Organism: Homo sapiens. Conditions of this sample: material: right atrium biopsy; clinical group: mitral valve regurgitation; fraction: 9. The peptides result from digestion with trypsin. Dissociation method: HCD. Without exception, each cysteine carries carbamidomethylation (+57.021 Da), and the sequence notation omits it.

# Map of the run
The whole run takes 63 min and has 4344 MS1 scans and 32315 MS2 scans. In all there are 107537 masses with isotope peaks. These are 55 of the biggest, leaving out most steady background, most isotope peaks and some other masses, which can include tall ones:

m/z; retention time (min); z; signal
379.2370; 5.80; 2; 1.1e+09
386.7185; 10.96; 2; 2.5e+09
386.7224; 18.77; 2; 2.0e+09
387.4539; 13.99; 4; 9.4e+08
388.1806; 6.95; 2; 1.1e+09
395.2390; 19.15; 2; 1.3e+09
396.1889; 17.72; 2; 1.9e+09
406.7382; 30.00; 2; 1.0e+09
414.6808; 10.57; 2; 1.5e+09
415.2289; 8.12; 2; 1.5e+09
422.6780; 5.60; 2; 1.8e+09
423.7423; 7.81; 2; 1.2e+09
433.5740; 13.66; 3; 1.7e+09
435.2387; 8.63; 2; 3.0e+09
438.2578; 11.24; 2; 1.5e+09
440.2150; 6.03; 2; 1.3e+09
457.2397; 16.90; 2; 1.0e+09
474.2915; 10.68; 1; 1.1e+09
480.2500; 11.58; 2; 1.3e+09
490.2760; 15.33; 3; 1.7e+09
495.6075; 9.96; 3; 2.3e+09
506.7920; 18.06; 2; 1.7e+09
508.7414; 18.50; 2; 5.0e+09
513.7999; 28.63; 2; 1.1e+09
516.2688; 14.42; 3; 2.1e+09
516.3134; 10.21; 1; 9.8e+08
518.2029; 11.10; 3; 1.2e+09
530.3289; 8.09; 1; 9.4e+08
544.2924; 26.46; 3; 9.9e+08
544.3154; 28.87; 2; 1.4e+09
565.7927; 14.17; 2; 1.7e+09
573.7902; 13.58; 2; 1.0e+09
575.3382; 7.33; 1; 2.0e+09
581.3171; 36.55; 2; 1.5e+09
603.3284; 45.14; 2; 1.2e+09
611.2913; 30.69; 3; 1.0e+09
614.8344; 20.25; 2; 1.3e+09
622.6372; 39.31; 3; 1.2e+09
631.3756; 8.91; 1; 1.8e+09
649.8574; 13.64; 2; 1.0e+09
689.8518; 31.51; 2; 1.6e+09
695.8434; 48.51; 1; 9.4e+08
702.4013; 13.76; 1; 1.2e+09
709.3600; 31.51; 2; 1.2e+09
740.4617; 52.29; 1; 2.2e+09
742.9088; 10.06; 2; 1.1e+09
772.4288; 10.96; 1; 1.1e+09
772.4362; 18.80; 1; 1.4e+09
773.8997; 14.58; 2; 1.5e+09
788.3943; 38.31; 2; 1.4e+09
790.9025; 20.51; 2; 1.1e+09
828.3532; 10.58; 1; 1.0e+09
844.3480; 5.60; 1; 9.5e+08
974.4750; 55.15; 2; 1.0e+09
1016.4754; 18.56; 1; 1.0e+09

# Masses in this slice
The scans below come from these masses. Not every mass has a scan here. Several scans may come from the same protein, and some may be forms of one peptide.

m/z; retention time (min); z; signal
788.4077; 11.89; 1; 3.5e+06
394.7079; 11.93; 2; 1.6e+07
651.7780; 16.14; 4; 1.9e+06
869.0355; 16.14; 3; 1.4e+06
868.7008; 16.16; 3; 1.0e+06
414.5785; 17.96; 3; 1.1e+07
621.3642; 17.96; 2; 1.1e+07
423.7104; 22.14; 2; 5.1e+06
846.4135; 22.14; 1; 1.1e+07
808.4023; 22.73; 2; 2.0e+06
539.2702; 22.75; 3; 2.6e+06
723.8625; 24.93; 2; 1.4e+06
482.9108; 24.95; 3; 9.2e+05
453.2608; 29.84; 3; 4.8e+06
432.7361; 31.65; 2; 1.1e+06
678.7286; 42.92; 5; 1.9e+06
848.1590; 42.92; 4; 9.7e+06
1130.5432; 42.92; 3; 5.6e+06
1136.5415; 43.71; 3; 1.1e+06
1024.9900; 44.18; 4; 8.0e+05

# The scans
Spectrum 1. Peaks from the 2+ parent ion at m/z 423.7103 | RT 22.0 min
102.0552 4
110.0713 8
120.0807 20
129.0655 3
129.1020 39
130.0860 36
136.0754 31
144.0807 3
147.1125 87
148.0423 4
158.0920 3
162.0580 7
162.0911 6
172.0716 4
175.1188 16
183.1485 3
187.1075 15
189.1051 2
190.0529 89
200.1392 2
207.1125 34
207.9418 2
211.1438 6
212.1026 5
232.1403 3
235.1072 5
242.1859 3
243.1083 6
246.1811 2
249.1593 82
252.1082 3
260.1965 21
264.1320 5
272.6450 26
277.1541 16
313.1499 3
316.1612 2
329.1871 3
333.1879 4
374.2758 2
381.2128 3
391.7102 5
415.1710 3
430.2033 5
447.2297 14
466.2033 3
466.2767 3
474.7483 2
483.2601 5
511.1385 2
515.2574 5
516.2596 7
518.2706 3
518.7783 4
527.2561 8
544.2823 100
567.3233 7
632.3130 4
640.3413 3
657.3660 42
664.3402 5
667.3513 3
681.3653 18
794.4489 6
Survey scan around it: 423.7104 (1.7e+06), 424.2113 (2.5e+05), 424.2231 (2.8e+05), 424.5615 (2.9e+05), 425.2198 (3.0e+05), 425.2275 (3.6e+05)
Explained peaks:
175.1188  y1 +R
232.1403  y2 +G
333.1879  y3 +T
447.2297  y4 +N
544.2823  y5 +P
272.6450  y5++
657.3660  y6 +L
329.1871  y6++
190.0529  b1 +[Acetyl]-M[Oxidation]
158.0920  y1-NH3
316.1612  y3-NH3
430.2033  y4-NH3
527.2561  y5-NH3
264.1320  y5-NH3++
640.3413  y6-NH3
162.0580  a1
391.7102  parent-CH4SO++
313.1499  PNT internal
Best hit: [Acetyl]-M[Oxidation]LPNTGR [0.99]
From: Hydroxysteroid dehydrogenase-like protein 2 (HSDL2, Q6YN16)
Probable second peptide in the scan: SFAGNLNTYKR, charge 3, m/z 424.22; its peaks: b2 235.1072, y3 466.2767, y4 567.3233, y5 681.3653, y6 794.4489

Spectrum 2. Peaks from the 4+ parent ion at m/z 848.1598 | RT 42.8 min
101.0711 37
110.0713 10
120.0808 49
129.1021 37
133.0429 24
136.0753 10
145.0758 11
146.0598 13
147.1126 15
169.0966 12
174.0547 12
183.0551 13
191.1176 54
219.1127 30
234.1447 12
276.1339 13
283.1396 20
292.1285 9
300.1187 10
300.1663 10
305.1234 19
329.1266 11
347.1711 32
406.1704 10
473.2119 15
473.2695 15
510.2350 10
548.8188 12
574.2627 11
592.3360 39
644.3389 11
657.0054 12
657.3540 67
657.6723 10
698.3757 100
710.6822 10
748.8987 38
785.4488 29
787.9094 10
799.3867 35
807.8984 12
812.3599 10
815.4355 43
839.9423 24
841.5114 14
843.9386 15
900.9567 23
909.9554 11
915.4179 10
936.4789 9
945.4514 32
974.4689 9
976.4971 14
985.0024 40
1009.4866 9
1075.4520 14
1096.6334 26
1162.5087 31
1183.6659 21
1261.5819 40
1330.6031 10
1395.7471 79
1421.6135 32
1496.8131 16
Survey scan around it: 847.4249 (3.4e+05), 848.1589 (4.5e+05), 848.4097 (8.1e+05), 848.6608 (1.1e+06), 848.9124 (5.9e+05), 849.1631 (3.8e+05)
Explained peaks:
147.1126  y1 +K
234.1447  y2 +S
473.2695  y5 +PAA
657.3540  y7 +PS
785.4488  y8 +K
1096.6334  y11 +PTI
548.8188  y11++
1183.6659  y12 +S
592.3360  y12++
1395.7471  y14 +PD
698.3757  y14++
748.8987  y15++ +T
843.9386  y16++ +W[Trp->Kynurenin]
900.9567  y17++ +N
936.4789  y18++ +A
985.0024  y19++ +P
657.0054  y19+++
219.1127  b2 +AF
347.1711  b3 +Q
510.2350  b4 +Y
1162.5087  b10
1261.5819  b11 +V
1421.6135  b12 +C
129.1021  y1-H2O
976.4971  y19-NH3++
191.1176  a2
169.0966  PA internal
276.1339  FQ internal
283.1396  PAN internal
292.1285  QY internal
300.1187  PDS internal
305.1234  NW[Trp->Kynurenin] internal
329.1266  CPA internal
406.1704  NW[Trp->Kynurenin]T internal
473.2119  PANW[Trp->Kynurenin] internal
574.2627  PANW[Trp->Kynurenin]T internal
101.0711  imm(Q)
110.0713  imm(H)
120.0808  imm(F)
133.0429  imm(C(cam))
136.0753  imm(Y)
Best hit: AFQYVETHGEVCPANW[Trp->Kynurenin]TPDSPTIKPSPAASK [0.90]
From: Thioredoxin-dependent peroxide reductase, mitochondrial (PRDX3, P30048)

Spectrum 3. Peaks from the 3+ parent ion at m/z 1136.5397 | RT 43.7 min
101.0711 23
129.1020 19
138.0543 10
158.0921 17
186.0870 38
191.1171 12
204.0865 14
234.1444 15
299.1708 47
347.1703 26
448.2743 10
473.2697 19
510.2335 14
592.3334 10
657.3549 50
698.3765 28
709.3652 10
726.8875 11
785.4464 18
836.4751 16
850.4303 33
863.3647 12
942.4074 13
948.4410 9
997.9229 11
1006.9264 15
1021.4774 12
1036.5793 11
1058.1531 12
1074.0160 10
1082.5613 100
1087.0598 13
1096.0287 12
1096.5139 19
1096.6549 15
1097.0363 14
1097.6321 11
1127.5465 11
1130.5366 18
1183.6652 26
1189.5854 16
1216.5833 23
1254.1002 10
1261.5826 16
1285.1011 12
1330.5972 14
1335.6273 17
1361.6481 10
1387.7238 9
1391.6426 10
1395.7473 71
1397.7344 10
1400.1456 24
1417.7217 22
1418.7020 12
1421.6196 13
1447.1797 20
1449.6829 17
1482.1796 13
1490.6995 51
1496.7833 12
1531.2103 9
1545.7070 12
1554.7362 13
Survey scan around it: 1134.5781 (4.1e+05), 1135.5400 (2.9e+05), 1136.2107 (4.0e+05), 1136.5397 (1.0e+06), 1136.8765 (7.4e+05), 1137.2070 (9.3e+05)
Explained peaks: nothing assigned
Best hit: unidentified

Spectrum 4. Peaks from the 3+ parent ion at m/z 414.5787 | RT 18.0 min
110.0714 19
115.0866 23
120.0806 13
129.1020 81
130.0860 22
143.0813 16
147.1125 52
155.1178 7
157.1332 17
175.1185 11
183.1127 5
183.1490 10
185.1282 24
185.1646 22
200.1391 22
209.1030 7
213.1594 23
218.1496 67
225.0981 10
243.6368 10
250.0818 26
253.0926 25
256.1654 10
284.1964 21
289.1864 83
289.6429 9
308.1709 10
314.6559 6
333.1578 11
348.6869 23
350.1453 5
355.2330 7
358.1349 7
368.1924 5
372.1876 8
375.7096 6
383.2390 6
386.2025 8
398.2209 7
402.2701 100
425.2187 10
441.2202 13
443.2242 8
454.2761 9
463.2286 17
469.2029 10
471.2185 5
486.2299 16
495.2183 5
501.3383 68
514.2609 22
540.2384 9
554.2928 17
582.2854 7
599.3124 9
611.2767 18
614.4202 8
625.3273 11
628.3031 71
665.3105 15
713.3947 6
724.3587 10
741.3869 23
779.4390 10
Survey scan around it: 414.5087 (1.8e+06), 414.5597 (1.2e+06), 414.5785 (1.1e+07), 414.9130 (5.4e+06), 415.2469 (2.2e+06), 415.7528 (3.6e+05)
Explained peaks:
147.1125  y1 +K
218.1496  y2 +A
289.1864  y3 +A
402.2701  y4 +I
501.3383  y5 +V
614.4202  y6 +I
143.0813  b2 +AA
386.2025  b4 +KD
443.2242  b5 +G
514.2609  b6 +A
628.3031  b7 +N
314.6559  b7++
741.3869  b8 +I
129.1020  y1-H2O
130.0860  y1-NH3
200.1391  y2-H2O
368.1924  b4-H2O
611.2767  b7-NH3
724.3587  b8-NH3
115.0866  a2
713.3947  a8
157.1332  IA-CO internal
185.1282  IA internal
185.1646  IV-CO internal
213.1594  IV internal
256.1654  IAA internal
284.1964  VIA internal
355.2330  VIAA internal
358.1349  DGAN internal
372.1876  AKDG internal
Best hit: AAKDGANIVIAAK [0.99]
From: Hydroxysteroid dehydrogenase-like protein 2 (HSDL2, Q6YN16)

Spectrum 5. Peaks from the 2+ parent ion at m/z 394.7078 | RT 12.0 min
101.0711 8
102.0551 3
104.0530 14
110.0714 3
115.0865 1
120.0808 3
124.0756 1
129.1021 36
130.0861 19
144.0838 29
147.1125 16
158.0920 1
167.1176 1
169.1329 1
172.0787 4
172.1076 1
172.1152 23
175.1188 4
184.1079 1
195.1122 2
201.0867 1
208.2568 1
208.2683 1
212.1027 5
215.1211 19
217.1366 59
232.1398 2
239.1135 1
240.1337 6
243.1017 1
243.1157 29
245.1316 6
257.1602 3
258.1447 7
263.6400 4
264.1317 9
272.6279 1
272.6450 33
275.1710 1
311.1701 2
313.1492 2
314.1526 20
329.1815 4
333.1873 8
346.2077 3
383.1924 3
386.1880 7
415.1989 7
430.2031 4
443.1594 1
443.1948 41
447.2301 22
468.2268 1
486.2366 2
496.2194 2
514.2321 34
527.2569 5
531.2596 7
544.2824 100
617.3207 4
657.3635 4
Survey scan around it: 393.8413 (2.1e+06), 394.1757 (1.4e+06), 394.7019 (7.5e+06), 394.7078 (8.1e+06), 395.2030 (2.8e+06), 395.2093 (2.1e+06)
Against scan 1, the neutral mass is about 58.00 Da lighter. Shared peaks include scan 1's y1, y2, y3, y4, y5, y5++ and y6.
Explained peaks:
175.1188  y1 +R
232.1398  y2 +G
333.1873  y3 +T
447.2301  y4 +N
544.2824  y5 +P
272.6450  y5++
657.3635  y6 +L
245.1316  b2 +ML
158.0920  y1-NH3
430.2031  y4-NH3
527.2569  y5-NH3
263.6400  y5-H2O++
264.1317  y5-NH3++
217.1366  a2
184.1079  PN-CO internal
212.1027  PN internal
313.1492  PNT internal
104.0530  imm(M)
Best hit: MLPNTGR [0.99]
From: Hydroxysteroid dehydrogenase-like protein 2 (HSDL2, Q6YN16)

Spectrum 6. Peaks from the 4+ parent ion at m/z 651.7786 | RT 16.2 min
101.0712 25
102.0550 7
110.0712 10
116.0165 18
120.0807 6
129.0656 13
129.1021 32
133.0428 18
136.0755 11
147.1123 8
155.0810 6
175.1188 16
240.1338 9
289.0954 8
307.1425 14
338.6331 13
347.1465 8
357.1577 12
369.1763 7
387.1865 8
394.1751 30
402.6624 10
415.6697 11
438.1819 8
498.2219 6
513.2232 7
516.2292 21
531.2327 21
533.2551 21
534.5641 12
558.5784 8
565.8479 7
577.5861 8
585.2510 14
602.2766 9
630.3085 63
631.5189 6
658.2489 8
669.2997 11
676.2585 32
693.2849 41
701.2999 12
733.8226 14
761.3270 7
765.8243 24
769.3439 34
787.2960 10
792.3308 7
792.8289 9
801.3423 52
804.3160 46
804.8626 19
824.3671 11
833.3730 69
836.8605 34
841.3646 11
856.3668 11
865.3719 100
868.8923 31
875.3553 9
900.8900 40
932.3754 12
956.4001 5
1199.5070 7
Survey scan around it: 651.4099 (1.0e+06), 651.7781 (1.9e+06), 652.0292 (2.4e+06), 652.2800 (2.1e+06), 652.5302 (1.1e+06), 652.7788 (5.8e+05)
Explained peaks:
147.1123  y1 +K
307.1425  y2 +C
394.1751  y3 +S
531.2327  y4 +H
841.3646  y6 +FY
701.2999  y10++
765.8243  y11++ +E
801.3423  y12++ +A
534.5641  y12+++
836.8605  y13++ +A
865.3719  y14++ +G
900.8900  y15++ +A
387.1865  b3 +KEE
516.2292  b4 +E
676.2585  b5 +C
338.6331  b5++
804.3160  b6 +Q
402.6624  b6++
875.3553  b7 +A
438.1819  b7++
932.3754  b8 +G
129.1021  y1-H2O
513.2232  y4-H2O
669.2997  y10-CH4SO++
733.8226  y11-CH4SO++
769.3439  y12-CH4SO++
792.3308  y12-H2O++
792.8289  y12-NH3++
804.8626  y13-CH4SO++
833.3730  y14-CH4SO++
856.3668  y14-H2O++
868.8923  y15-CH4SO++
956.4001  y16-NH3++
240.1338  b2-H2O
369.1763  b3-H2O
498.2219  b4-H2O
658.2489  b5-H2O
787.2960  b6-NH3
129.0656  AG internal
289.0954  CQ internal
101.0712  imm(Q)
102.0550  imm(E)
110.0712  imm(H)
120.0807  imm(F)
133.0428  imm(C(cam))
136.0755  imm(Y)
Best hit: KEEECQAGAAEM[Oxidation]REQFYHSCK [0.99]
From: CDK5 regulatory subunit-associated protein 3 (CDK5RAP3, Q96JB5)

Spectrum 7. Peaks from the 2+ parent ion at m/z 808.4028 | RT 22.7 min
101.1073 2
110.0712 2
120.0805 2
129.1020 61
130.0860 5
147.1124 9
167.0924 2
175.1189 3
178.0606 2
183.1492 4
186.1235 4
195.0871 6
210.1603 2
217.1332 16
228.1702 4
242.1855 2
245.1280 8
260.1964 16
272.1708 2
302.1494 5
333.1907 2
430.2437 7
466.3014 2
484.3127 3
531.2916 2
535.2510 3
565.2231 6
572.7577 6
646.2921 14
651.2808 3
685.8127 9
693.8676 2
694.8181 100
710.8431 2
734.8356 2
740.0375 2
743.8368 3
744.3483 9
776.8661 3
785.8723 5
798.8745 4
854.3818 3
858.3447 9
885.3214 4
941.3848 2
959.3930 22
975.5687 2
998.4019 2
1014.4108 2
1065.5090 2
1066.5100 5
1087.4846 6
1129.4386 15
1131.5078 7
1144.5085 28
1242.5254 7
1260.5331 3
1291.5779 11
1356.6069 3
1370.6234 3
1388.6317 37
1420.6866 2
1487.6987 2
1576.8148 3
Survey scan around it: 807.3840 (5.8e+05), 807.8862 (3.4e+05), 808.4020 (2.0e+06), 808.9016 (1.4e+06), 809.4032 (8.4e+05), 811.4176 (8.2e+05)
Explained peaks:
147.1124  y1 +K
260.1964  y2 +L
535.2510  y4 +CD
858.3447  y6 +YC
959.3930  y7 +T
1087.4846  y8 +K
1144.5085  y9 +G
572.7577  y9++
1291.5779  y10 +F
646.2921  y10++
1388.6317  y11 +P
694.8181  y11++
1487.6987  y12 +V
744.3483  y12++
228.1702  b2 +KV
1356.6069  b11
129.1020  y1-H2O
130.0860  y1-NH3
242.1855  y2-H2O
941.3848  y7-H2O
1370.6234  y11-H2O
685.8127  y11-H2O++
210.1603  b2-H2O
101.1073  a1
186.1235  GK internal
217.1332  PF-CO internal
245.1280  PF internal
302.1494  PFG internal
333.1907  FGK internal
430.2437  PFGK internal
531.2916  PFGKT internal
120.0805  imm(F)
Best hit: KVPFGKTYCCDLK [0.99]
From: Mitochondrial carrier homolog 2 (MTCH2, Q9Y6C9)

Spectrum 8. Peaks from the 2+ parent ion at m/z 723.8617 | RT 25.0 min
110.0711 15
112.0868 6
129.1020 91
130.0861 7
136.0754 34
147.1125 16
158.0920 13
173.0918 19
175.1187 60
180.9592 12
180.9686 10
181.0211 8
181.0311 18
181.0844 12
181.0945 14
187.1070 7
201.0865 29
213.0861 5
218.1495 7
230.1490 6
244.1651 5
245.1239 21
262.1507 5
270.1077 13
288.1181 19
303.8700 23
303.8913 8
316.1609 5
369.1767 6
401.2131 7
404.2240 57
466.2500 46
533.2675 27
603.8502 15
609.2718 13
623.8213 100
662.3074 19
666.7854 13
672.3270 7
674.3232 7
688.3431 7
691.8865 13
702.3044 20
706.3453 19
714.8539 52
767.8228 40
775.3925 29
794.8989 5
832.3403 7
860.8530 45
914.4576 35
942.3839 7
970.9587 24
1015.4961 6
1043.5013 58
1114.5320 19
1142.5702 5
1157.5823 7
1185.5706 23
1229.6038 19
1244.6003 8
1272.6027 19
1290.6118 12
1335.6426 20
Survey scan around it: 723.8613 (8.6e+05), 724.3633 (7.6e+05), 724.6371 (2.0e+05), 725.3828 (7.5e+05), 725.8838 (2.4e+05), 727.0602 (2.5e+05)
Explained peaks:
175.1187  y1 +R
262.1507  y2 +S
404.2240  y4 +AA
533.2675  y5 +E
662.3074  y6 +E
775.3925  y7 +L
466.2500  y8++ +R
623.8213  y11++ +SVE
688.3431  y12++ +E
201.0865  b2 +AE
288.1181  b3 +S
672.3270  b6 +VER
914.4576  b8 +LE
1043.5013  b9 +E
1114.5320  b10 +A
1185.5706  b11 +A
1272.6027  b12 +S
158.0920  y1-NH3
245.1239  y2-NH3
316.1609  y3-NH3
1142.5702  y10-NH3
1229.6038  y11-NH3
270.1077  b3-H2O
369.1767  b4-H2O
173.0918  a2
1015.4961  a9
1157.5823  a11
1244.6003  a12
714.8539  parent-H2O++
187.1070  SV internal
112.0868  imm(R-NH3)
Best hit: AESVERLEEAASR [0.99]
From: Tubulin-specific chaperone C (TBCC, Q15814)

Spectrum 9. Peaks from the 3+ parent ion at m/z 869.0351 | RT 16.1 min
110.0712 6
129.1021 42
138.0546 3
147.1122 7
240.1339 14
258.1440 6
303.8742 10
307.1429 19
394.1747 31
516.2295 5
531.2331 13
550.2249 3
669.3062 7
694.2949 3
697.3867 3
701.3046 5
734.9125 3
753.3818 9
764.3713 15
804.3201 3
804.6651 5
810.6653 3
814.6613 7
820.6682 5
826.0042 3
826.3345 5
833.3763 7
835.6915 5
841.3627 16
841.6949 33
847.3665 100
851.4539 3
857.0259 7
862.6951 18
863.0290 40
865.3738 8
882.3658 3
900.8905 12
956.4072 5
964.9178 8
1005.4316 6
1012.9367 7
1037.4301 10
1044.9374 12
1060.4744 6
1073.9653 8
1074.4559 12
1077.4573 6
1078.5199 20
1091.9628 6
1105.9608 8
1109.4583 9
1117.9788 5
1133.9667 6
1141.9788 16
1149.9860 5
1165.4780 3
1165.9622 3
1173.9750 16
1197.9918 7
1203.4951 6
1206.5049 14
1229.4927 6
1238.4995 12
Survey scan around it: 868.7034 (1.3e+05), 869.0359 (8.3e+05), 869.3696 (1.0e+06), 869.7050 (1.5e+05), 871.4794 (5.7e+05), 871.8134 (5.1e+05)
Explained peaks:
147.1122  y1 +K
307.1429  y2 +C
394.1747  y3 +S
531.2331  y4 +H
694.2949  y5 +Y
841.3627  y6 +F
701.3046  y10++
865.3738  y14++
900.8905  y15++ +A
964.9178  y16++ +Q
1044.9374  y17++ +C
1109.4583  y18++ +E
1173.9750  y19++ +E
1238.4995  y20++ +E
826.0042  y20+++
258.1440  b2 +KE
516.2295  b4 +EE
804.3201  b6 +CQ
1074.4559  b10
1203.4951  b11 +E
882.3658  b15++
1037.4301  b17++ +FY
1105.9608  b18++ +H
1229.4927  b20++ +SC
129.1021  y1-H2O
669.3062  y10-CH4SO++
833.3763  y14-CH4SO++
956.4072  y16-NH3++
1012.9367  y17-CH4SO++
1077.4573  y18-CH4SO++
1141.9788  y19-CH4SO++
1206.5049  y20-CH4SO++
240.1339  b2-H2O
847.3665  parent-CH4SO+++
862.6951  parent-H2O+++
863.0290  parent-NH3+++
110.0712  imm(H)
826.3345  y20+++ iso1
Best hit: KEEECQAGAAEM[Oxidation]REQFYHSCK isolated at M+1 [0.99]
From: CDK5 regulatory subunit-associated protein 3 (CDK5RAP3, Q96JB5)

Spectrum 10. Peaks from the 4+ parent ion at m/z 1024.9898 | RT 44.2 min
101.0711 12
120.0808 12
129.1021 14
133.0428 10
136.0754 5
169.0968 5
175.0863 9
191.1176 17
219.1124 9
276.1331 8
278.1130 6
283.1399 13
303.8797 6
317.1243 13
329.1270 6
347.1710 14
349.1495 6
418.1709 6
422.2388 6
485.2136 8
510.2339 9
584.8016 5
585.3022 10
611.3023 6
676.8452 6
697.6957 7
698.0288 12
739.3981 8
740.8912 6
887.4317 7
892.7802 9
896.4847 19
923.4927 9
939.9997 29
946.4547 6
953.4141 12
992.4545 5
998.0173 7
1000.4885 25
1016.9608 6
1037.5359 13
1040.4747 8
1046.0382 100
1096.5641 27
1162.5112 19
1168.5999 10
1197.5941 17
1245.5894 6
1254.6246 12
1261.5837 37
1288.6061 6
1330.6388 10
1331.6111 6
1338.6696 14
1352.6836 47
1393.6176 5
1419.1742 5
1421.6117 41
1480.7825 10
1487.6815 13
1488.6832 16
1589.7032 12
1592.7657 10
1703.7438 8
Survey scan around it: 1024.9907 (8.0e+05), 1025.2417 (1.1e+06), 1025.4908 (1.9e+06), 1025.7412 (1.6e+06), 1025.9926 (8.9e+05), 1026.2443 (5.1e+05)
Explained peaks:
422.2388  y3 +FQK
585.3022  y4 +Y
1168.5999  y10
584.8016  y10++
1352.6836  y12 +PS
676.8452  y12++
1480.7825  y13 +K
740.8912  y13++
896.4847  y16++ +PTI
939.9997  y17++ +S
1046.0382  y19++ +PD
697.6957  y19+++
1096.5641  y20++ +T
1197.5941  y21++ +W[Oxidation]
1254.6246  y22++ +N
1338.6696  y24++ +PA
892.7802  y24+++
219.1124  b2 +AF
347.1710  b3 +Q
510.2339  b4 +Y
1162.5112  b10
1261.5837  b11 +V
1421.6117  b12 +C
1589.7032  b14 +PA
1703.7438  b15 +N
953.4141  b16++ +W[Oxidation]
129.1021  y1-H2O
1037.5359  y19-NH3++
191.1176  a2
1393.6176  a12
169.0968  PA internal
276.1331  FQ internal
283.1399  PAN internal
317.1243  NW[Oxidation] internal
329.1270  CPA internal
418.1709  NW[Oxidation]T internal
485.2136  PANW[Oxidation] internal
611.3023  PDSPTI internal
101.0711  imm(Q)
120.0808  imm(F)
133.0428  imm(C(cam))
136.0754  imm(Y)
698.0288  y19+++ iso1
Best hit: AFQYVETHGEVCPANW[Oxidation]TPDSPTIKPSPAASKEYFQK [0.40]; alternatively another sequence or form [0.60]
From: Thioredoxin-dependent peroxide reductase, mitochondrial (PRDX3, P30048), if the peptide is right

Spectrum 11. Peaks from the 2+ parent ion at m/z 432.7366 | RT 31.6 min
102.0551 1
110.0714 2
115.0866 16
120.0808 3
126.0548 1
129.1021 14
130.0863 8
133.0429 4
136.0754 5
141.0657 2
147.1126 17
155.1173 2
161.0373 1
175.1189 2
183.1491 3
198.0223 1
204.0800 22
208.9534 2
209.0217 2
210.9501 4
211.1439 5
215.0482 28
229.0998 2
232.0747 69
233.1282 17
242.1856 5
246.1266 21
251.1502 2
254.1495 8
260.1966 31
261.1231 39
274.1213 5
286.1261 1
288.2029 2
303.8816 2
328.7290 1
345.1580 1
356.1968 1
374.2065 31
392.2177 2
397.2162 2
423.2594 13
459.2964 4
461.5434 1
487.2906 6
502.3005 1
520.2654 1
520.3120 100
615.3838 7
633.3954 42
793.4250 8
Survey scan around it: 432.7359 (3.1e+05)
Explained peaks:
147.1126  y1 +K
260.1966  y2 +L
423.2594  y3 +Y
520.3120  y4 +P
633.3954  y5 +I
793.4250  y6 +C
397.2162  y6++
232.0747  b2 +AC
345.1580  b3 +I
129.1021  y1-H2O
130.0863  y1-NH3
242.1856  y2-H2O
502.3005  y4-H2O
204.0800  a2
183.1491  IP-CO internal
211.1439  IP internal
233.1282  PY-CO internal
246.1266  CI-CO internal
261.1231  PY internal
274.1213  CI internal
374.2065  IPY internal
487.2906  IPYL internal
133.0429  imm(C(cam))
136.0754  imm(Y)
Best hit: ACIPYLK [0.99]
From: Hydroxysteroid dehydrogenase-like protein 2 (HSDL2, Q6YN16)

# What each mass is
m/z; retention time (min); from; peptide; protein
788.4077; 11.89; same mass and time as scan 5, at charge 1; MLPNTGR; HSDL2
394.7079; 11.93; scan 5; MLPNTGR; HSDL2
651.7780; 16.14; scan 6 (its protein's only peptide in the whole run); KEEECQAGAAEM[Oxidation]REQFYHSCK; CDK5RAP3 (rests on one peptide)
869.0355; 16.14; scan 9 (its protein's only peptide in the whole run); KEEECQAGAAEM[Oxidation]REQFYHSCK isolated at M+1; CDK5RAP3 (rests on one peptide)
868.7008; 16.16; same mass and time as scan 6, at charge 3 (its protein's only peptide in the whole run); KEEECQAGAAEM[Oxidation]REQFYHSCK; CDK5RAP3 (rests on one peptide)
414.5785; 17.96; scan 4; AAKDGANIVIAAK; HSDL2
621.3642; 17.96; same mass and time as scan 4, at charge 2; AAKDGANIVIAAK; HSDL2
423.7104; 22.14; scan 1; [Acetyl]-M[Oxidation]LPNTGR; HSDL2
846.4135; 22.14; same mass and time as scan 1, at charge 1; [Acetyl]-M[Oxidation]LPNTGR; HSDL2
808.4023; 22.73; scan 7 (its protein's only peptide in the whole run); KVPFGKTYCCDLK; MTCH2 (rests on one peptide)
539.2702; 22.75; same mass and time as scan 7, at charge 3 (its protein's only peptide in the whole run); KVPFGKTYCCDLK; MTCH2 (rests on one peptide)
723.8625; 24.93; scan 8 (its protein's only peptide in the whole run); AESVERLEEAASR; TBCC (rests on one peptide)
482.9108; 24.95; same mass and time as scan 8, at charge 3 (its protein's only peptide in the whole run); AESVERLEEAASR; TBCC (rests on one peptide)
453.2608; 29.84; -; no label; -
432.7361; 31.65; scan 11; ACIPYLK; HSDL2
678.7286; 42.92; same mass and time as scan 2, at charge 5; AFQYVETHGEVCPANW[Trp->Kynurenin]TPDSPTIKPSPAASK; PRDX3
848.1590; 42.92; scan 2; AFQYVETHGEVCPANW[Trp->Kynurenin]TPDSPTIKPSPAASK; PRDX3
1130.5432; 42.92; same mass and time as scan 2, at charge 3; AFQYVETHGEVCPANW[Trp->Kynurenin]TPDSPTIKPSPAASK; PRDX3
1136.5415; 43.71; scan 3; no label; -
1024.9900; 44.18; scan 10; AFQYVETHGEVCPANW[Oxidation]TPDSPTIKPSPAASKEYFQK (only a guess); PRDX3, if the peptide is right

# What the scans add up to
- Scans 1, 4, 5 and 11: 3 peptides of Hydroxysteroid dehydrogenase-like protein 2 (HSDL2, Q6YN16). These scans cover residues 1-7, 30-42 and 135-141 of its 418 residues.